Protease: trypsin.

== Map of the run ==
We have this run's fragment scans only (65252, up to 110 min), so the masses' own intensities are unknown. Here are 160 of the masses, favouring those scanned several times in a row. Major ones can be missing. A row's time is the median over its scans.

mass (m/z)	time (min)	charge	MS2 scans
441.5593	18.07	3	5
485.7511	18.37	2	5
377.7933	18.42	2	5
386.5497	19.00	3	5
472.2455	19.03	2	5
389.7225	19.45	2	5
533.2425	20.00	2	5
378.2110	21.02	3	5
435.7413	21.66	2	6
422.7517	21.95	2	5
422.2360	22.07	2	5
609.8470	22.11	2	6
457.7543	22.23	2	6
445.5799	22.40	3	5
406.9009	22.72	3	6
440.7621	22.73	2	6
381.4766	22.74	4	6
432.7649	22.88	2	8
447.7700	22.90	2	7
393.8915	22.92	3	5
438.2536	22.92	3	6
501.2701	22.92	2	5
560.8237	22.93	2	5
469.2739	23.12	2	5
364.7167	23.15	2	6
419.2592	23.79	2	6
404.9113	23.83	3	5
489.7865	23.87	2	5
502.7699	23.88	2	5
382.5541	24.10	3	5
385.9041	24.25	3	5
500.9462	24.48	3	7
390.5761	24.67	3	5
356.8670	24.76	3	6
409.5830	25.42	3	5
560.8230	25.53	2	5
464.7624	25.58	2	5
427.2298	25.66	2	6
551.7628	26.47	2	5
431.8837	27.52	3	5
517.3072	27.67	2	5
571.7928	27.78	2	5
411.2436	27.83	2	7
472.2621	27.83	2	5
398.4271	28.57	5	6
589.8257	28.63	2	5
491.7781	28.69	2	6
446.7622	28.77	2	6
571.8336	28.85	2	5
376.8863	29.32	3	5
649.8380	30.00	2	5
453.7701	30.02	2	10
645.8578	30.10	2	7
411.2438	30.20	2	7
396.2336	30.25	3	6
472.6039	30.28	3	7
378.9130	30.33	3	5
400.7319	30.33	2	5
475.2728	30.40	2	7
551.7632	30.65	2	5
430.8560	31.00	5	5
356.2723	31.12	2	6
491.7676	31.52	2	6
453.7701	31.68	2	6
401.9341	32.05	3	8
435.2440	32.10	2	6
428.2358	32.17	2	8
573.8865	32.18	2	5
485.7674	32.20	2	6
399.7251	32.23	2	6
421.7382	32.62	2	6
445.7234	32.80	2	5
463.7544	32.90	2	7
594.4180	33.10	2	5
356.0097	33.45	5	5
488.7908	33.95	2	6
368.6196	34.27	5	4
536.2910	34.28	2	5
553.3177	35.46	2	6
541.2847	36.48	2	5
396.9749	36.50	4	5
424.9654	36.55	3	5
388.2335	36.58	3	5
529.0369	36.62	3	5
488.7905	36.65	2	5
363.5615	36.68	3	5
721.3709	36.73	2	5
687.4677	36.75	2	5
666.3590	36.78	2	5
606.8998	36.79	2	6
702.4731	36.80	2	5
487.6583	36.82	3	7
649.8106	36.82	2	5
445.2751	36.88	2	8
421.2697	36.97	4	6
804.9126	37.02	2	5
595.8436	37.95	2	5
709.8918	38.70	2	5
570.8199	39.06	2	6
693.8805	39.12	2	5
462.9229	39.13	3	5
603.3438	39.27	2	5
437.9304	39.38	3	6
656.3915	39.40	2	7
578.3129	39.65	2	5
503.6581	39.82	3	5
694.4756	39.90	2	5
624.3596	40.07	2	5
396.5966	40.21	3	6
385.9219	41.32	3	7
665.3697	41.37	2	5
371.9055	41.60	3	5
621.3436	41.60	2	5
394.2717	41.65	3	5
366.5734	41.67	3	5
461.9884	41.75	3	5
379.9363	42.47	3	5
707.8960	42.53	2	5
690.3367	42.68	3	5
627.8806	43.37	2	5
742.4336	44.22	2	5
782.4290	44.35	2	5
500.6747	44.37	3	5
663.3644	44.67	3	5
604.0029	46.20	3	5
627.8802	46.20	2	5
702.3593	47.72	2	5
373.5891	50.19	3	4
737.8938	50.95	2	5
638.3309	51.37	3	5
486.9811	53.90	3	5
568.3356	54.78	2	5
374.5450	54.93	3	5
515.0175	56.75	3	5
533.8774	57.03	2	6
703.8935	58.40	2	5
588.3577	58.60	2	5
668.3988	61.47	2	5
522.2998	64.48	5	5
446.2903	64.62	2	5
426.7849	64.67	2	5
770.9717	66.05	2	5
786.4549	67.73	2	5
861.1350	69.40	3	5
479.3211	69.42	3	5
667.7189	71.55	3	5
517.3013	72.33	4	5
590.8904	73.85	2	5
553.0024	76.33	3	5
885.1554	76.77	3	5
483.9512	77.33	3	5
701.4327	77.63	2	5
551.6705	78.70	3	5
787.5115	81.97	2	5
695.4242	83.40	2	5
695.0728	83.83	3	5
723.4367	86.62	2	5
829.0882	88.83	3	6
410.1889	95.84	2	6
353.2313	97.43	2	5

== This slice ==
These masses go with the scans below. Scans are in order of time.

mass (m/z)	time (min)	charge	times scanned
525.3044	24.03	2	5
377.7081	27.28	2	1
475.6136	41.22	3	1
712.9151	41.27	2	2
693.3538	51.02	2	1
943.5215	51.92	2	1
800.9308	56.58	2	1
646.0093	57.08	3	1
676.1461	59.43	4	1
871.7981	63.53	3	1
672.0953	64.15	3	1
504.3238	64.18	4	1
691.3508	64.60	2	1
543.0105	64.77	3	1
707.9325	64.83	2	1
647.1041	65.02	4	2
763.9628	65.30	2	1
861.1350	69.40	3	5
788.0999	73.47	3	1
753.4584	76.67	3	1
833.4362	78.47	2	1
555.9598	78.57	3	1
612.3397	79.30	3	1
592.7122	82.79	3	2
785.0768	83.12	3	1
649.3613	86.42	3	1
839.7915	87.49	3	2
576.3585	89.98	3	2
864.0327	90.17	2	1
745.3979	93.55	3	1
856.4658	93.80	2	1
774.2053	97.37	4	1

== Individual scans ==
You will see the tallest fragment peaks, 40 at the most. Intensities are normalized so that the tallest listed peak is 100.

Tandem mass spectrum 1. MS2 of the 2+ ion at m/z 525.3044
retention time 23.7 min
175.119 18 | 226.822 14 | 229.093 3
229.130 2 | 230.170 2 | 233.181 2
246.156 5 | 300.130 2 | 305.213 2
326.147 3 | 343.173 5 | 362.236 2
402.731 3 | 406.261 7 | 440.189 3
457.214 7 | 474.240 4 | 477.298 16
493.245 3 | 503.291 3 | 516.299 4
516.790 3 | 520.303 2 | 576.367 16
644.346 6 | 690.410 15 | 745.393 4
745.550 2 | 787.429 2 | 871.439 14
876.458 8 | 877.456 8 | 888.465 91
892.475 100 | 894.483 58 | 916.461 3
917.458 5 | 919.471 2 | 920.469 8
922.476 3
Assignments:
* 175.119 = y1
* 246.156 = y2
* 474.240 = y4
* 644.346 = y6
* 406.261 = b1
* 477.298 = b2
* 576.367 = b3
* 690.410 = b4
* 229.130 = y2-NH3
* 343.173 = y3-NH3
* 457.214 = y4-NH3
* 787.429 = b5-NH3
* 516.299 = prec-H2O^2
* 516.790 = prec-NH3^2
* 300.130 = internal-NNA
* 305.213 = intact tag
Sequence: [TMTpro]-TAVNNAR, very strong, 99%

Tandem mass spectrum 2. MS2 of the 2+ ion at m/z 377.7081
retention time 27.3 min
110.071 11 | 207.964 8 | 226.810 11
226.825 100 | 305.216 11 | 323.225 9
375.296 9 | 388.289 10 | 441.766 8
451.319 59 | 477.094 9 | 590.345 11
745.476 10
Assignments: -
Sequence: no reliable match

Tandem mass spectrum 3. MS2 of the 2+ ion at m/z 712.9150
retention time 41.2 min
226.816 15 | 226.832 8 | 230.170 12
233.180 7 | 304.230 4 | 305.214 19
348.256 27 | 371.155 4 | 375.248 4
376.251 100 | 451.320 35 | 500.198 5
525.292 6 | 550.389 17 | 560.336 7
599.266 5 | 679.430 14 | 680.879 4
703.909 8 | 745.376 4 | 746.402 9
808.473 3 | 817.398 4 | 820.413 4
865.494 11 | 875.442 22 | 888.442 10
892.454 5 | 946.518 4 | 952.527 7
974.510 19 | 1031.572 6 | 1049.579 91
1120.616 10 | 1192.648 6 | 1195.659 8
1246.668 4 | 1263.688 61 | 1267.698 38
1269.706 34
Assignments:
* 451.320 = y1
* 550.389 = y2
* 679.430 = y3
* 808.473 = y4
* 865.494 = y5
* 952.527 = y6
* 1049.579 = y7
* 525.292 = y7^2
* 376.251 = b1
* 560.336 = b3
* 746.402 = b5
* 875.442 = b6
* 974.510 = b7
* 1031.572 = y7-H2O
* 348.256 = a1
* 946.518 = a7
* 703.909 = prec-H2O^2
* 371.155 = internal-PSGE
* 500.198 = internal-PSGEE
* 599.266 = internal-PSGEEV
* 305.214 = intact tag
Sequence: [TMTpro]-APSGEEVK[TMTpro], very strong, 99%

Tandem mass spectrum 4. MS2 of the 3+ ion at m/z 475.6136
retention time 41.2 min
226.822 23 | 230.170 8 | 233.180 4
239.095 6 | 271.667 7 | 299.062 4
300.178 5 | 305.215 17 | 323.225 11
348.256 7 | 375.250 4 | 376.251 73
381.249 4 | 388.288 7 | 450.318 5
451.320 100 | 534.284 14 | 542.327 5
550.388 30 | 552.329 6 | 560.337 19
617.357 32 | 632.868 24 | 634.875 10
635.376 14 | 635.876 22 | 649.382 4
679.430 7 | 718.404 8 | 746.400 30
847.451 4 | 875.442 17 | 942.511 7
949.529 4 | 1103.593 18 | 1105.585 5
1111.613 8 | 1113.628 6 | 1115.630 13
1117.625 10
The same neutral mass as scan 3, in a different charge state and at about the same time. Recurring here: that scan's b1, b3, b5, b6, y1, y2 and y3.
Assignments:
* 451.320 = y1
* 550.388 = y2
* 679.430 = y3
* 376.251 = b1
* 560.337 = b3
* 617.357 = b4
* 746.400 = b5
* 875.442 = b6
* 542.327 = b3-H2O
* 348.256 = a1
* 718.404 = a5
* 847.451 = a6
* 305.215 = intact tag
Sequence: [TMTpro]-APSGEEVK[TMTpro], very strong, 99%

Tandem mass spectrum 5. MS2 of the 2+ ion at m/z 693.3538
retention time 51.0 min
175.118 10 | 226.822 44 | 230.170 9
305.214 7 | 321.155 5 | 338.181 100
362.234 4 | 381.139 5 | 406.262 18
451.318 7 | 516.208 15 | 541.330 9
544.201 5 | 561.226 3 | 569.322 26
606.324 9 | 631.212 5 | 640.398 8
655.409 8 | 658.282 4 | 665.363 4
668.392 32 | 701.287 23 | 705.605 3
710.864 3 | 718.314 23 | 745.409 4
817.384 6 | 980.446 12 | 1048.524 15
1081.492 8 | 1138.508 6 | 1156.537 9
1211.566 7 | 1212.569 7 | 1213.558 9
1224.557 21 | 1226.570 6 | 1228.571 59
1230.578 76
Assignments:
* 175.118 = y1
* 338.181 = y2
* 718.314 = y6
* 817.384 = y7
* 980.446 = y8
* 406.262 = b1
* 569.322 = b2
* 668.392 = b3
* 1048.524 = b7
* 321.155 = y2-NH3
* 701.287 = y6-NH3
* 541.330 = a2
* 640.398 = a3
* 381.139 = internal-PAD[Dehydrated]D
* 544.201 = internal-PAD[Dehydrated]DY
* 305.214 = intact tag
Sequence: [TMTpro]-TYVPAD[Dehydrated]DYR, weak, 45%; alternatively [TMTpro]-TYVPADD[Dehydrated]YR, weak, 45%

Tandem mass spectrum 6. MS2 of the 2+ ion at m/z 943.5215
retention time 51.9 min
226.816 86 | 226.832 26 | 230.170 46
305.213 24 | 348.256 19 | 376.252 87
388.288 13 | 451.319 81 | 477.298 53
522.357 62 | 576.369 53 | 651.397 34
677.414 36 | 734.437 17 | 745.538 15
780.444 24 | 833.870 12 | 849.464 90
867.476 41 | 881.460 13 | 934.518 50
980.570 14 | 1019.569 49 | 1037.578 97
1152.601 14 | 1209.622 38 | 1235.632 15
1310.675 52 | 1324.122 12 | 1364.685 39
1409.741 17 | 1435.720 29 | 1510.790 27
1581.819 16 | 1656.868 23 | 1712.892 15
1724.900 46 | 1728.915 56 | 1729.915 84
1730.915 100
Assignments:
* 451.319 = y1
* 522.357 = y2
* 651.397 = y3
* 780.444 = y4
* 867.476 = y5
* 1037.578 = y7
* 1152.601 = y8
* 1209.622 = y9
* 1310.675 = y10
* 1409.741 = y11
* 1510.790 = y12
* 376.252 = b1
* 477.298 = b2
* 576.369 = b3
* 677.414 = b4
* 734.437 = b5
* 849.464 = b6
* 1019.569 = b8
* 1235.632 = b10
* 1364.685 = b11
* 1435.720 = b12
* 348.256 = a1
* 934.518 = prec-H2O^2
* 305.213 = intact tag
Sequence: [TMTpro]-ATVTGDGLSQ[Deamidated]EAK[TMTpro], very strong, 99%

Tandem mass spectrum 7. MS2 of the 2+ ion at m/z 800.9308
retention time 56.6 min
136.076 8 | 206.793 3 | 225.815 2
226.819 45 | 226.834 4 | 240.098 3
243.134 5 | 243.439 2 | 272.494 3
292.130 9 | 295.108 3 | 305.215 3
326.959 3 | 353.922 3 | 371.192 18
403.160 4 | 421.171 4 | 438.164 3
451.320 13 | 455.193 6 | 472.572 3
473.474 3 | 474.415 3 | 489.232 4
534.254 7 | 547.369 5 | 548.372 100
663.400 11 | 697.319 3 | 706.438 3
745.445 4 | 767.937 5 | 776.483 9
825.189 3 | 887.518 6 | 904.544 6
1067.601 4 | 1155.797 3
Assignments:
* 451.320 = y1
* 548.372 = y2
* 663.400 = y3
* 776.483 = y4
* 904.544 = y5
* 1067.601 = y6
* 243.134 = b2
* 371.192 = b3
* 534.254 = b4
* 697.319 = b5
* 887.518 = y5-NH3
* 292.130 = internal-QY
* 403.160 = internal-EQY-H2O
* 421.171 = internal-EQY
* 455.193 = internal-QYY
* 136.076 = imm(Y)
* 305.215 = intact tag
Sequence: LEQYYQIDPK[TMTpro], very strong, 99%

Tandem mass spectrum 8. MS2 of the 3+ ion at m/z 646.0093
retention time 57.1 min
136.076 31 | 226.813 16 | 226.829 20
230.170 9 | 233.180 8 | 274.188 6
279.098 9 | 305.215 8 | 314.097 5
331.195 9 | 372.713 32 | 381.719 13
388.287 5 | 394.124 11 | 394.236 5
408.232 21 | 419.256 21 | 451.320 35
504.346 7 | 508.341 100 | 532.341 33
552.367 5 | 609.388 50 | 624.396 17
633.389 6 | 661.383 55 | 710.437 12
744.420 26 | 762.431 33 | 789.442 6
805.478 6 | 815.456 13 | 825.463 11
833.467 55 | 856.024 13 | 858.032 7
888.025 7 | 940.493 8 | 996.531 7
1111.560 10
Assignments:
* 451.320 = y1
* 508.341 = y2
* 609.388 = y3
* 710.437 = y4
* 825.463 = y5
* 940.493 = y6
* 419.256 = b1
* 532.341 = b2
* 661.383 = b3
* 762.431 = b4
* 833.467 = b5
* 996.531 = b6
* 1111.560 = b7
* 744.420 = b4-H2O
* 815.456 = b5-H2O
* 504.346 = a2
* 633.389 = a3
* 805.478 = a5
* 279.098 = internal-YD
* 394.124 = internal-YDD
* 136.076 = imm(Y)
* 305.215 = intact tag
Sequence: [TMTpro]-NIETAYDDTTGK[TMTpro], very strong, 99%

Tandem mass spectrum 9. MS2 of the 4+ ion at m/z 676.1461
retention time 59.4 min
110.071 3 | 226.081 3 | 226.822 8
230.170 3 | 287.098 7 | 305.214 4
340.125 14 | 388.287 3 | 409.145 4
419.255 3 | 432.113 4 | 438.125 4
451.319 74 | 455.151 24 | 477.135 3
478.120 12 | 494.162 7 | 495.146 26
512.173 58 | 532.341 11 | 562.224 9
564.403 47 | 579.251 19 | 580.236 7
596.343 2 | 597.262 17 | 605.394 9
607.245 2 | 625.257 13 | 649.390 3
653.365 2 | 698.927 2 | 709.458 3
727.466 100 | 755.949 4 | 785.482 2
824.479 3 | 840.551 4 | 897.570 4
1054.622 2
Assignments:
* 451.319 = y1
* 605.394 = y3
* 649.390 = y6^2
* 698.927 = y7^2
* 755.949 = y8^2
* 824.479 = y9^2
* 419.255 = b1
* 532.341 = b2
* 785.482 = b5
* 1054.622 = b8
* 596.343 = b9^2
* 653.365 = b10^2
* 110.071 = imm(H)
* 305.214 = intact tag
Sequence: [TMTpro]-NIPVGST[Dehydrated]VHNVEMK[TMTpro]PGK[TMTpro], weak, 50%; alternatively [TMTpro]-NIPVGS[Dehydrated]TVHNVEMK[TMTpro]PGK[TMTpro], very weak, 35%

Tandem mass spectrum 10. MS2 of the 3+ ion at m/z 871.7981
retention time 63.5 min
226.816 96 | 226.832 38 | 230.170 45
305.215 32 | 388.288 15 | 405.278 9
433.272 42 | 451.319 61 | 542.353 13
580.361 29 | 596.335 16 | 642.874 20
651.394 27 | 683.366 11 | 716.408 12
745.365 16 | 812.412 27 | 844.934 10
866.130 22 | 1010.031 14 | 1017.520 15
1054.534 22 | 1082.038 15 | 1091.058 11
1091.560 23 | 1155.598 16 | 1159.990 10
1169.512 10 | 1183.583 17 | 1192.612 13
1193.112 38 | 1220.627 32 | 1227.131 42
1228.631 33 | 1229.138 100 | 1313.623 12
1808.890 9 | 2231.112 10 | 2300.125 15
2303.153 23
Assignments:
* 451.319 = y1
* 580.361 = y2
* 651.394 = y3
* 542.353 = y4^2
* 1091.058 = y12^2
* 433.272 = b1
* 596.335 = b2
* 683.366 = b3
* 812.412 = b4
* 1054.534 = b6
* 1183.583 = b7
* 1017.520 = b11^2
* 1082.038 = b12^2
* 642.874 = y5-NH3^2
* 405.278 = a1
* 866.130 = prec-NH3^3
* 305.215 = intact tag
* 1091.560 = y12^2 iso1
Sequence: [TMTpro]-QYSELEEEW[Dioxidation]K[TMTpro]AEK[TMTpro], strong, 90%

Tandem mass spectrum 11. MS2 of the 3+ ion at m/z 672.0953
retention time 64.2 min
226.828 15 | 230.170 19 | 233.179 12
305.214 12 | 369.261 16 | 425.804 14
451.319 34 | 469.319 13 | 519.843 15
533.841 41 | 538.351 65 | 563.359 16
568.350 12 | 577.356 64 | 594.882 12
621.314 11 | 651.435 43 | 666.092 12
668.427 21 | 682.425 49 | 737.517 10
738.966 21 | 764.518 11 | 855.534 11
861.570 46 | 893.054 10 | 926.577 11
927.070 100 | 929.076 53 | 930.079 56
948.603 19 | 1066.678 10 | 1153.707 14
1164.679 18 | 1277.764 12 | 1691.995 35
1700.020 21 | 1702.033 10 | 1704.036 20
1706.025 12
Assignments:
* 451.319 = y1
* 538.351 = y2
* 651.435 = y3
* 764.518 = y4
* 861.570 = y5
* 948.603 = y6
* 1164.679 = y8
* 1277.764 = y9
* 737.517 = b1
* 369.261 = b1^2
* 425.804 = b2^2
* 469.319 = b3^2
* 1066.678 = b4
* 533.841 = b4^2
* 1153.707 = b5
* 577.356 = b5^2
* 682.425 = b7^2
* 738.966 = b8^2
* 568.350 = b5-H2O^2
* 666.092 = prec-H2O^3
* 305.214 = intact tag
Sequence: [TMTpro]-K[TMTpro]ISESPLLSK[TMTpro], very strong, 99%

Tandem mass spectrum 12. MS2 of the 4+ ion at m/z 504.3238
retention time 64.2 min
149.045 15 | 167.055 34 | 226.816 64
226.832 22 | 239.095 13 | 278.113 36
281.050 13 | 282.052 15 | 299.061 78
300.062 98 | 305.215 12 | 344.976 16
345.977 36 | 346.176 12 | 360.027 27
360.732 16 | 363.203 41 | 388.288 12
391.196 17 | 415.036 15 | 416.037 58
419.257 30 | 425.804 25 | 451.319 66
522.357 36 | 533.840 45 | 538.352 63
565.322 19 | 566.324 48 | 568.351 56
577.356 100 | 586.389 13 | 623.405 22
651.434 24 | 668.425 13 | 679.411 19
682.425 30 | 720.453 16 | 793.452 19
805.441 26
The same neutral mass as scan 11, in a different charge state and at about the same time. The peaks in common include that scan's b2^2, b4^2, b5^2, b7^2, y1, y2 and y3.
Assignments:
* 451.319 = y1
* 538.352 = y2
* 651.434 = y3
* 425.804 = b2^2
* 533.840 = b4^2
* 577.356 = b5^2
* 682.425 = b7^2
* 568.351 = b5-H2O^2
* 305.215 = intact tag
Sequence: [TMTpro]-K[TMTpro]ISESPLLSK[TMTpro], very strong, 99%
Probable co-eluting peptide: [TMTpro]-NFLNPTAK[TMTpro], 3+, precursor 504.97. Ions: y2 522.357, b2 566.324, y3 623.405, b3 679.411, y4 720.453, b4 793.452

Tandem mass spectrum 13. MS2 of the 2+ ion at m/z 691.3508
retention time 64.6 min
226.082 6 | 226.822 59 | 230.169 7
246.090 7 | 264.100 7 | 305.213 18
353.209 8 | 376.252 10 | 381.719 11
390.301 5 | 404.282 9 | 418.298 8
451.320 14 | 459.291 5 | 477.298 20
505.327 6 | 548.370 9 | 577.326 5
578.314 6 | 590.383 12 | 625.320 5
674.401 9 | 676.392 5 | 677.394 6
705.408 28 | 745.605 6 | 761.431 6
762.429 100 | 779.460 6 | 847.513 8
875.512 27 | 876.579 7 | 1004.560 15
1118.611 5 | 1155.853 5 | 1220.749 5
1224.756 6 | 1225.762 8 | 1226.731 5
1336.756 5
Assignments:
* 264.100 = y2
* 376.252 = b1
* 477.298 = b2
* 590.383 = b3
* 705.408 = b4
* 762.429 = b5
* 875.512 = b6
* 1004.560 = b7
* 1118.611 = b8
* 246.090 = y2-H2O
* 459.291 = b2-H2O
* 305.213 = intact tag
Sequence: [TMTpro]-ATIDGLENMN, very strong, 99%

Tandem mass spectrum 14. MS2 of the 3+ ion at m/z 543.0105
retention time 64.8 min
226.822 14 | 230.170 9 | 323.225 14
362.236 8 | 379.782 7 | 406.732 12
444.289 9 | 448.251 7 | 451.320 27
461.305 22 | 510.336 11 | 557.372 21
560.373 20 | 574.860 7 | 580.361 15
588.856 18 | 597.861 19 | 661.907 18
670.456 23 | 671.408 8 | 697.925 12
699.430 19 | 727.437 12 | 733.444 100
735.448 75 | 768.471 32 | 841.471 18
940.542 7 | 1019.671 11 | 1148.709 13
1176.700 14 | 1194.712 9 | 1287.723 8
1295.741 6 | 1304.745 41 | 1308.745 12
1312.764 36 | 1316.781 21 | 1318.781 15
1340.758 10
Assignments:
* 451.320 = y1
* 580.361 = y2
* 727.437 = y3
* 841.471 = y5
* 940.542 = y6
* 1176.700 = b8
* 588.856 = b8^2
* 1148.709 = y8-H2O
* 574.860 = y8-H2O^2
* 557.372 = b2-NH3
* 670.456 = b3-NH3
Sequence: [TMTpro]-RLIVGGFEK[TMTpro], very strong, 99%

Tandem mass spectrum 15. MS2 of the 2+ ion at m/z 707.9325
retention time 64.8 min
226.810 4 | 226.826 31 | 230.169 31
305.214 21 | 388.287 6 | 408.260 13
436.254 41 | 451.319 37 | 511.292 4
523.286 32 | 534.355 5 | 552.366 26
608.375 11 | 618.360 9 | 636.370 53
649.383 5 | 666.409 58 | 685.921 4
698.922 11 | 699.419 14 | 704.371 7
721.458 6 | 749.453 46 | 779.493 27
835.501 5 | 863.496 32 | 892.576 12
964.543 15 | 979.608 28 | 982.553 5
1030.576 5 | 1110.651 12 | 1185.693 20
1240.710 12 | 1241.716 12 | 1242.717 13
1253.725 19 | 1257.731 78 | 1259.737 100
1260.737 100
Assignments:
* 451.319 = y1
* 552.366 = y2
* 666.409 = y3
* 779.493 = y4
* 892.576 = y5
* 979.608 = y6
* 436.254 = b1
* 523.286 = b2
* 636.370 = b3
* 749.453 = b4
* 863.496 = b5
* 964.543 = b6
* 534.355 = y2-H2O
* 649.383 = y3-NH3
* 618.360 = b3-H2O
* 408.260 = a1
* 608.375 = a3
* 721.458 = a4
* 835.501 = a5
* 698.922 = prec-H2O^2
* 699.419 = prec-NH3^2
* 305.214 = intact tag
Sequence: [TMTpro]-MSLINTK[TMTpro], very strong, 99%

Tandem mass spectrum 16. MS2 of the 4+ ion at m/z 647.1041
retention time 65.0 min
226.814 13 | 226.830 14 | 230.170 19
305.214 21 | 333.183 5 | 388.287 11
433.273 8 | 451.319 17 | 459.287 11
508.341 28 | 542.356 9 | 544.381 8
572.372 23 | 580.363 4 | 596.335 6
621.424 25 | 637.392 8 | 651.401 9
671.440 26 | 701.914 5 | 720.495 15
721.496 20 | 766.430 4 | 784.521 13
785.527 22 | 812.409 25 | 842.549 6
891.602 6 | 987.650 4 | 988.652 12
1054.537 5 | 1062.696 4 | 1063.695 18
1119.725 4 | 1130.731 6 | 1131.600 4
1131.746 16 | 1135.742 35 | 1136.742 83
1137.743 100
Assignments:
* 451.319 = y1
* 580.363 = y2
* 651.401 = y3
* 542.356 = y4^2
* 637.392 = y5^2
* 701.914 = y6^2
* 766.430 = y7^2
* 433.273 = b1
* 596.335 = b2
* 812.409 = b4
* 1054.537 = b6
* 305.214 = intact tag
Sequence: [TMTpro]-QYSELEEEW[Trp->Kynurenin]K[TMTpro]AEK[TMTpro], weak, 40%

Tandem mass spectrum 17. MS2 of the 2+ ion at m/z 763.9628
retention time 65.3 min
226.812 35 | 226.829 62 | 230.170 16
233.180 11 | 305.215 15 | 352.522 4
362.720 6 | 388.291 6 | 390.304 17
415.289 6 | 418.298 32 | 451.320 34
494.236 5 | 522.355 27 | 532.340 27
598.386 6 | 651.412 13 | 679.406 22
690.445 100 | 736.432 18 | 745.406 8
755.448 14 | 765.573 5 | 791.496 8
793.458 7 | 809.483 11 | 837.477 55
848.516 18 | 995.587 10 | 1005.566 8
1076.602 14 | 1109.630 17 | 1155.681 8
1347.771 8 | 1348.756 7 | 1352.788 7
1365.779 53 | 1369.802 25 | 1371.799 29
Assignments:
* 451.320 = y1
* 522.355 = y2
* 690.445 = y4
* 791.496 = y5
* 848.516 = y6
* 995.587 = y7
* 1109.630 = y8
* 418.298 = b1
* 532.340 = b2
* 679.406 = b3
* 736.432 = b4
* 837.477 = b5
* 1005.566 = b7
* 1076.602 = b8
* 390.304 = a1
* 651.412 = a3
* 809.483 = a5
* 755.448 = prec-NH3^2
* 305.215 = intact tag
Sequence: [TMTpro]-LNFGTPAAK[TMTpro], very strong, 99%

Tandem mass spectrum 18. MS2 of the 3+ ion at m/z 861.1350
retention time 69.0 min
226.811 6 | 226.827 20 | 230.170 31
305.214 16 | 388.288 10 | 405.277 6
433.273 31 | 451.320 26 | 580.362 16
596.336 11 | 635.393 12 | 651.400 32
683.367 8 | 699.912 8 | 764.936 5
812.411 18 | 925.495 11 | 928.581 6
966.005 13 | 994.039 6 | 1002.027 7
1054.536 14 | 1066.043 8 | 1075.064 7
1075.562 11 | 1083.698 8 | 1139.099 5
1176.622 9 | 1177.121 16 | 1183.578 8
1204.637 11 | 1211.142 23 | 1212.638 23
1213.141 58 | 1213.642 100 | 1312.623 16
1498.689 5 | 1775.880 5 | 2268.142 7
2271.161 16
Compared with scan 10, the neutral mass is about 31.99 Da lighter. Recurring here: that scan's b2, b3, b4, b6, b7, y1, y2 and y3. Shifted by that mass, divided by the ion's charge: scan 10's b12^2 to 1066.043, y12^2 to 1075.064.
Assignments:
* 451.320 = y1
* 580.362 = y2
* 651.400 = y3
* 1083.698 = y4
* 635.393 = y5^2
* 699.912 = y6^2
* 1075.064 = y12^2
* 433.273 = b1
* 596.336 = b2
* 683.367 = b3
* 812.411 = b4
* 925.495 = b5
* 1054.536 = b6
* 1183.578 = b7
* 1312.623 = b8
* 1498.689 = b9
* 966.005 = b10^2
* 1066.043 = b12^2
* 405.277 = a1
* 305.214 = intact tag
* 1075.562 = y12^2 iso1
Sequence: [TMTpro]-QYSELEEEWK[TMTpro]AEK[TMTpro], very strong, 99%

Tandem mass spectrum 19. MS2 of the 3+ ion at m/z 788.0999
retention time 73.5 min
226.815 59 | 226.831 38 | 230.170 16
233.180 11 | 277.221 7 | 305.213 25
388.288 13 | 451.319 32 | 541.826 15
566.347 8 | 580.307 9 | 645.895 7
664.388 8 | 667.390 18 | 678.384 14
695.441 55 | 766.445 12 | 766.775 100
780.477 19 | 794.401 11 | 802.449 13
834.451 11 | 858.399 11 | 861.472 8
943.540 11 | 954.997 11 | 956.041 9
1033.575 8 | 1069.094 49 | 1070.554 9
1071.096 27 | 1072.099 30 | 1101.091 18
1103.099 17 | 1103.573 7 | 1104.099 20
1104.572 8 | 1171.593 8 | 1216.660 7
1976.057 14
Assignments:
* 451.319 = y1
* 566.347 = y2
* 667.390 = y3
* 780.477 = y4
* 943.540 = y5
* 1216.660 = y7
* 956.041 = y10^2
* 305.213 = intact tag
Sequence: [TMTpro]-M[Oxidation]K[TMTpro]FDSWYLTDK[TMTpro], strong, 90%

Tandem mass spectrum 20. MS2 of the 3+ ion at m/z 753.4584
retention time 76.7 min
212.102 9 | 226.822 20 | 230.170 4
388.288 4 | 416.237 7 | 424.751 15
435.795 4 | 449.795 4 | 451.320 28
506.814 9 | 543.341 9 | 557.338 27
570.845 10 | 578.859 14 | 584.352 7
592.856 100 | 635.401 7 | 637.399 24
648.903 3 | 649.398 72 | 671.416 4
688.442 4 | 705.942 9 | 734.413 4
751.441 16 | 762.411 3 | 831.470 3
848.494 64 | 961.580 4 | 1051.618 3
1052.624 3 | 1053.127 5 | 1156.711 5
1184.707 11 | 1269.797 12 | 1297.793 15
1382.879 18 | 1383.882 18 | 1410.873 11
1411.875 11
Assignments:
* 451.320 = y1
* 637.399 = y2
* 751.441 = y3
* 848.494 = y4
* 424.751 = y4^2
* 961.580 = y5
* 688.442 = b3
* 449.795 = b5^2
* 506.814 = b6^2
* 557.338 = b7^2
* 1184.707 = b8
* 592.856 = b8^2
* 1297.793 = b9
* 649.398 = b9^2
* 1410.873 = b10
* 705.942 = b10^2
* 734.413 = y3-NH3
* 831.470 = y4-NH3
* 416.237 = y4-NH3^2
* 671.416 = b3-NH3
* 1156.711 = a8
* 1269.797 = a9
* 1382.879 = a10
* 212.102 = internal-PN
* 1383.882 = a10 iso1
* 1411.875 = b10 iso1
Sequence: [TMTpro]-RVQPINTALIPNWK[TMTpro], very strong, 99%

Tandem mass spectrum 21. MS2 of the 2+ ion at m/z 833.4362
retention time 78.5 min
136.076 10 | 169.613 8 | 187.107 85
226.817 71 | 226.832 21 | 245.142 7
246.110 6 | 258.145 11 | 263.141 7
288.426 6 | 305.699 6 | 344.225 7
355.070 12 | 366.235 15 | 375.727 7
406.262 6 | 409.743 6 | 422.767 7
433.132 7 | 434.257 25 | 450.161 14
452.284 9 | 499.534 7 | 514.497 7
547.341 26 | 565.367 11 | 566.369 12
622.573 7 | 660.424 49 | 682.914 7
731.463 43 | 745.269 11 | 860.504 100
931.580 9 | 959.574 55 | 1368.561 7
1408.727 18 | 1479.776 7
Assignments:
* 187.107 = y2
* 258.145 = y3
* 434.257 = b1
* 547.341 = b2
* 660.424 = b3
* 731.463 = b4
* 860.504 = b5
* 959.574 = b6
* 1408.727 = b10
* 1479.776 = b11
* 406.262 = a1
* 931.580 = a6
* 263.141 = internal-VY
* 450.161 = internal-YNGD
* 136.076 = imm(Y)
Sequence: [TMTpro]-EILAEVYNGDAPA, very strong, 99%

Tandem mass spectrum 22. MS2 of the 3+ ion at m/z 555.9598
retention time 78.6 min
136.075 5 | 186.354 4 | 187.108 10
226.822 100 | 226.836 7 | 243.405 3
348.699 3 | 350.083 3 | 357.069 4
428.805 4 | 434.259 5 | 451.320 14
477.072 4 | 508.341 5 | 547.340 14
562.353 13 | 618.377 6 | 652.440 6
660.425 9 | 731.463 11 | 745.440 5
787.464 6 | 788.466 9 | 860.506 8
The same neutral mass as scan 21, in a different charge state and at about the same time. The peaks in common include that scan's b1, b2, b3, b4, b5 and y2.
Assignments:
* 187.108 = y2
* 434.259 = b1
* 547.340 = b2
* 660.425 = b3
* 731.463 = b4
* 860.506 = b5
* 136.075 = imm(Y)
Sequence: [TMTpro]-EILAEVYNGDAPA, very strong, 99%

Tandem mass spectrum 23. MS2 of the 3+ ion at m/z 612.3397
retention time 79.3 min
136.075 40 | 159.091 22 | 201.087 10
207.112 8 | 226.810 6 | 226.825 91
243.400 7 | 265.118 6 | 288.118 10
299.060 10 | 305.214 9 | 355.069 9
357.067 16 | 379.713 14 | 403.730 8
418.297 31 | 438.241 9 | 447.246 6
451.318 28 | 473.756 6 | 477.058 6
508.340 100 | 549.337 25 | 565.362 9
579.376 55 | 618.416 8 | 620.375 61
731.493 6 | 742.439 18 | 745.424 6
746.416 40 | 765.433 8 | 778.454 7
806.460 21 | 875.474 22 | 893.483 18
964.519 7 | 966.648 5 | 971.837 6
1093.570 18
Assignments:
* 451.318 = y1
* 508.340 = y2
* 579.376 = y3
* 742.439 = y4
* 418.297 = b1
* 549.337 = b2
* 620.375 = b3
* 806.460 = b4
* 893.483 = b5
* 964.519 = b6
* 1093.570 = b7
* 875.474 = b5-H2O
* 778.454 = a4
* 201.087 = internal-AE
* 288.118 = internal-SAE
* 136.075 = imm(Y)
* 159.091 = imm(W)
* 305.214 = intact tag
Sequence: [TMTpro]-IMAWSAEYAGK[TMTpro], very strong, 99%

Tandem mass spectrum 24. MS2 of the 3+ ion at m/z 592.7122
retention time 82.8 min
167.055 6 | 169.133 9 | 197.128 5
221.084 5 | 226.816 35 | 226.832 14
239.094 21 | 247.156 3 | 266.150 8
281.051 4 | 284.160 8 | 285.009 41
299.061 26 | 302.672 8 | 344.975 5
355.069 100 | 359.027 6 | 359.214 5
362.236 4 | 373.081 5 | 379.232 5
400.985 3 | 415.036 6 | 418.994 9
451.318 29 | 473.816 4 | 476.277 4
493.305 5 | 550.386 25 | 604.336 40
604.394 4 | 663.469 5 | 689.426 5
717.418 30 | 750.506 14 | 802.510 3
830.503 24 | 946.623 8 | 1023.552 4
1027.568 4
Assignments:
* 451.318 = y1
* 550.386 = y2
* 663.469 = y3
* 750.506 = y4
* 946.623 = y6
* 473.816 = y6^2
* 362.236 = b1
* 476.277 = b2
* 604.336 = b3
* 717.418 = b4
* 830.503 = b5
* 689.426 = a4
* 802.510 = a5
* 266.150 = internal-PVS-H2O
* 284.160 = internal-PVS
Sequence: [TMTpro]-GNQLLPVSLVK[TMTpro], very strong, 99%

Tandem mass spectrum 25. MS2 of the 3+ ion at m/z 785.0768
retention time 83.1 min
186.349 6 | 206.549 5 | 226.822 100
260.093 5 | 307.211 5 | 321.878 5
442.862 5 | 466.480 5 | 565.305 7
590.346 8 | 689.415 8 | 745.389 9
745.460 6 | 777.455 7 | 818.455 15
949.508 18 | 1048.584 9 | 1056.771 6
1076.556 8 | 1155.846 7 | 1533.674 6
Assignments:
* 565.305 = y4
* 777.455 = y6
* 949.508 = y8
* 1048.584 = y9
* 590.346 = b3
* 689.415 = b4
* 818.455 = b5
* 1076.556 = b7
Sequence: [TMTpro]-LN[Deamidated]GVEEETQVGDVLLNYR, strong, 85%

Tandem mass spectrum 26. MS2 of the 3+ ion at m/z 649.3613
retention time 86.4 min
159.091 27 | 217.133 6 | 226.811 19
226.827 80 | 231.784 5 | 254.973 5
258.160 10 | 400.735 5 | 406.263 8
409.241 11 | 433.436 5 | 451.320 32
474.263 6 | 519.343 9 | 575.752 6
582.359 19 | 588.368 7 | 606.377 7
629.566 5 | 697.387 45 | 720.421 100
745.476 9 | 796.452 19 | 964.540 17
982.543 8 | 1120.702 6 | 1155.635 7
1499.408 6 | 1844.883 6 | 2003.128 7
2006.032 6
Assignments:
* 451.320 = y1
* 582.359 = y2
* 697.387 = y3
* 796.452 = y4
* 982.543 = y5
* 406.263 = b1
* 519.343 = b2
* 606.377 = b3
* 720.421 = b4
* 964.540 = b6
* 588.368 = b3-H2O
* 159.091 = imm(W)
Sequence: [TMTpro]-TLSNPFWVDMK[TMTpro], very strong, 99%

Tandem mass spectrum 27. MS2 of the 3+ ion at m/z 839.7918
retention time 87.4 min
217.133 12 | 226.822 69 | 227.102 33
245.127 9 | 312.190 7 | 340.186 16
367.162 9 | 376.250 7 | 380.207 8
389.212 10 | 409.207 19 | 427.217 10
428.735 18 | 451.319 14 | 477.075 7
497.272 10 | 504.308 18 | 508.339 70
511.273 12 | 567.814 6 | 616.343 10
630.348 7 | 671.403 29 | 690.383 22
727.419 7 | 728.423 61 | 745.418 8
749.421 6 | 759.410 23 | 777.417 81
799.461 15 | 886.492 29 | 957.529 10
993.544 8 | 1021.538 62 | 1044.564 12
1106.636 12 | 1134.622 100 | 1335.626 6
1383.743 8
Assignments:
* 451.319 = y1
* 508.339 = y2
* 671.403 = y3
* 728.423 = y4
* 799.461 = y5
* 886.492 = y6
* 957.529 = y7
* 1044.564 = y8
* 1383.743 = y11
* 376.250 = b1
* 504.308 = b2
* 690.383 = b3
* 777.417 = b4
* 1021.538 = b6
* 1134.622 = b7
* 759.410 = b4-H2O
* 749.421 = a4
* 993.544 = a6
* 217.133 = internal-PF-CO
* 227.102 = internal-PE
* 245.127 = internal-PF
* 340.186 = internal-LPE
* 427.217 = internal-PELS
Sequence: [TMTpro]-AQWSPFLPELSASAGYGK[TMTpro], very strong, 99%

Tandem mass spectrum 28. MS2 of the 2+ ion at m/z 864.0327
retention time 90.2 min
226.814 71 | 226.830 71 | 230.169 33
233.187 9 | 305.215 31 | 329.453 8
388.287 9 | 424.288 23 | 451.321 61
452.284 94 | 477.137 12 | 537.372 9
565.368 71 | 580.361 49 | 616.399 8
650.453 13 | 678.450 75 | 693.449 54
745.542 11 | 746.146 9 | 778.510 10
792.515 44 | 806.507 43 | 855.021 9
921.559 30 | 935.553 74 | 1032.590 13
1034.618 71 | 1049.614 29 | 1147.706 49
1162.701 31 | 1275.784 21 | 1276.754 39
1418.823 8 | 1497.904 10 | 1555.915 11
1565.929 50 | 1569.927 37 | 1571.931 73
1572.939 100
Assignments:
* 451.321 = y1
* 580.361 = y2
* 693.449 = y3
* 792.515 = y4
* 921.559 = y5
* 1049.614 = y6
* 1162.701 = y7
* 1275.784 = y8
* 452.284 = b1
* 565.368 = b2
* 678.450 = b3
* 806.507 = b4
* 935.553 = b5
* 1034.618 = b6
* 1147.706 = b7
* 1276.754 = b8
* 1032.590 = y6-NH3
* 424.288 = a1
* 537.372 = a2
* 650.453 = a3
* 778.510 = a4
* 855.021 = prec-H2O^2
* 305.215 = intact tag
Sequence: [TMTpro]-FLLQEVLEK[TMTpro], very strong, 99%

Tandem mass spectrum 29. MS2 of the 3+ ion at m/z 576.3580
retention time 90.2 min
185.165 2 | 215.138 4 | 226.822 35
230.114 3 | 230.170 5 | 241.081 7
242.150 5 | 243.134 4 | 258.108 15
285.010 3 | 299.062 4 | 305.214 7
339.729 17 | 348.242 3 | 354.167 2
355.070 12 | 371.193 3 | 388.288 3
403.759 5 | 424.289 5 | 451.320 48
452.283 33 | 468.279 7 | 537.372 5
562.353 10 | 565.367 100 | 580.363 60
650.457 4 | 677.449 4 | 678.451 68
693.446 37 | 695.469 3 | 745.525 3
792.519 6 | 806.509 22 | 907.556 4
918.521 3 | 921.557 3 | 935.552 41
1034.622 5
The same neutral mass as scan 28, in a different charge state and at about the same time. Recurring here: scan 28's b4, b5, b6, y1, y2, y3, y4 and y5.
Assignments:
* 451.320 = y1
* 580.363 = y2
* 693.446 = y3
* 792.519 = y4
* 921.557 = y5
* 452.283 = b1
* 565.367 = b2
* 678.451 = b3
* 806.509 = b4
* 935.552 = b5
* 1034.622 = b6
* 562.353 = y2-H2O
* 918.521 = b5-NH3
* 424.289 = a1
* 537.372 = a2
* 650.457 = a3
* 907.556 = a5
* 215.138 = internal-LE-CO
* 230.114 = internal-QE-CO
* 242.150 = internal-LQ
* 243.134 = internal-LE
* 258.108 = internal-QE
* 371.193 = internal-LQE
* 305.214 = intact tag
Sequence: [TMTpro]-FLLQEVLEK[TMTpro], very strong, 99%

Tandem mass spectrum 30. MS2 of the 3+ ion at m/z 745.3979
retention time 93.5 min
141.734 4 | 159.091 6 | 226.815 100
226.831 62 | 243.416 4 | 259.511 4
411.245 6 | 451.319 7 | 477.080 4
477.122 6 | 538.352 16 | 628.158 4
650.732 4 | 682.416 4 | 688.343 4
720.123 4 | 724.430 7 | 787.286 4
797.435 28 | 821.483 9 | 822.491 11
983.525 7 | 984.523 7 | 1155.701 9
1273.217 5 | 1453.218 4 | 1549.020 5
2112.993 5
Assignments:
* 451.319 = y1
* 538.352 = y2
* 724.430 = y3
* 821.483 = y4
* 411.245 = y4^2
* 797.435 = b4
* 159.091 = imm(W)
Sequence: [TMTpro]-TYLDWMADLPWSK[TMTpro], very strong, 99%

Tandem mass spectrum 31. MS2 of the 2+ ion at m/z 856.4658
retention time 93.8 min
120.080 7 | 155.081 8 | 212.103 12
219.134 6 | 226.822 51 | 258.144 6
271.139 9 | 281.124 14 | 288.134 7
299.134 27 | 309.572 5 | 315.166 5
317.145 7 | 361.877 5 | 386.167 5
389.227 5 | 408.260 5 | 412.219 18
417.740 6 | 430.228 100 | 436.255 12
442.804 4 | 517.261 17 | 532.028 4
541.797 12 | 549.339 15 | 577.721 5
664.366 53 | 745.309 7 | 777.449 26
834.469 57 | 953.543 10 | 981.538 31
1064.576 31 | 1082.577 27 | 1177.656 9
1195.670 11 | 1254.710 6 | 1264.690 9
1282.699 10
Assignments:
* 219.134 = y2
* 430.228 = y5
* 517.261 = y6
* 436.255 = b1
* 549.339 = b2
* 664.366 = b3
* 777.449 = b4
* 834.469 = b5
* 981.538 = b6
* 1082.577 = b7
* 1195.670 = b8
* 1282.699 = b9
* 258.144 = y3-H2O
* 315.166 = y4-H2O
* 412.219 = y5-H2O
* 1064.576 = b7-H2O
* 1177.656 = b8-H2O
* 1264.690 = b9-H2O
* 408.260 = a1
* 953.543 = a6
* 1254.710 = a9
* 155.081 = internal-PG
* 212.103 = internal-PGG
* 299.134 = internal-SPGG
* 120.080 = imm(F)
Sequence: [TMTpro]-MLDLGFTLSPGGSI, very strong, 99%

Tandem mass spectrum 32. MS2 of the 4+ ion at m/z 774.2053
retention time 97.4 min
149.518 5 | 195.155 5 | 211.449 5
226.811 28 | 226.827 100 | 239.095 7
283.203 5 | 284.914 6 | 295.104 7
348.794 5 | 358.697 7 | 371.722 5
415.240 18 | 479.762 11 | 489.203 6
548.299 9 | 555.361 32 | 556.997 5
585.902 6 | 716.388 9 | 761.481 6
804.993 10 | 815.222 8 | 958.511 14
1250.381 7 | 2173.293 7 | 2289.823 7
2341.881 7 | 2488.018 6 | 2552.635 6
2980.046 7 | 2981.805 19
Assignments:
* 555.361 = y4^2
* 761.481 = y8^2
* 804.993 = y9^2
* 548.299 = b2
* 716.388 = b4
* 958.511 = b6
Sequence: [TMTpro]-ENPALELQATISALLDPEK[TMTpro]K[TMTpro] at M+1, strong, 90%

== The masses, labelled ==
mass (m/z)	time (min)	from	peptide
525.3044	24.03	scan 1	[TMTpro]-TAVNNAR
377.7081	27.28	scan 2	unknown
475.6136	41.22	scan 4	[TMTpro]-APSGEEVK[TMTpro]
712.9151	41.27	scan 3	[TMTpro]-APSGEEVK[TMTpro]
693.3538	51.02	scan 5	[TMTpro]-TYVPAD[Dehydrated]DYR (site uncertain)
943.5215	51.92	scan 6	[TMTpro]-ATVTGDGLSQ[Deamidated]EAK[TMTpro]
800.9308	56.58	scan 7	LEQYYQIDPK[TMTpro]
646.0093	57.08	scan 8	[TMTpro]-NIETAYDDTTGK[TMTpro]
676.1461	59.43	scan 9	[TMTpro]-NIPVGST[Dehydrated]VHNVEMK[TMTpro]PGK[TMTpro] (site uncertain)
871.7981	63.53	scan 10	[TMTpro]-QYSELEEEW[Dioxidation]K[TMTpro]AEK[TMTpro]
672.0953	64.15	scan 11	[TMTpro]-K[TMTpro]ISESPLLSK[TMTpro]
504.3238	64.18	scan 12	[TMTpro]-K[TMTpro]ISESPLLSK[TMTpro]
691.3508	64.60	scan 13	[TMTpro]-ATIDGLENMN
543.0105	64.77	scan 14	[TMTpro]-RLIVGGFEK[TMTpro]
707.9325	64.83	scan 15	[TMTpro]-MSLINTK[TMTpro]
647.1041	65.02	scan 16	[TMTpro]-QYSELEEEW[Trp->Kynurenin]K[TMTpro]AEK[TMTpro] (only a guess)
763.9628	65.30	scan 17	[TMTpro]-LNFGTPAAK[TMTpro]
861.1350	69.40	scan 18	[TMTpro]-QYSELEEEWK[TMTpro]AEK[TMTpro]
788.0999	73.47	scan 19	[TMTpro]-M[Oxidation]K[TMTpro]FDSWYLTDK[TMTpro]
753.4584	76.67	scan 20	[TMTpro]-RVQPINTALIPNWK[TMTpro]
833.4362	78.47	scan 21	[TMTpro]-EILAEVYNGDAPA
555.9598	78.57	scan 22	[TMTpro]-EILAEVYNGDAPA
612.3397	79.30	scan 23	[TMTpro]-IMAWSAEYAGK[TMTpro]
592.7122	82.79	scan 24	[TMTpro]-GNQLLPVSLVK[TMTpro]
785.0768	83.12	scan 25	[TMTpro]-LN[Deamidated]GVEEETQVGDVLLNYR
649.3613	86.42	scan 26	[TMTpro]-TLSNPFWVDMK[TMTpro]
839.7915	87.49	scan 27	[TMTpro]-AQWSPFLPELSASAGYGK[TMTpro]
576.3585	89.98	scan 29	[TMTpro]-FLLQEVLEK[TMTpro]
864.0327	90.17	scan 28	[TMTpro]-FLLQEVLEK[TMTpro]
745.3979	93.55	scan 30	[TMTpro]-TYLDWMADLPWSK[TMTpro]
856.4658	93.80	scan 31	[TMTpro]-MLDLGFTLSPGGSI
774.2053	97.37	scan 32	[TMTpro]-ENPALELQATISALLDPEK[TMTpro]K[TMTpro] at M+1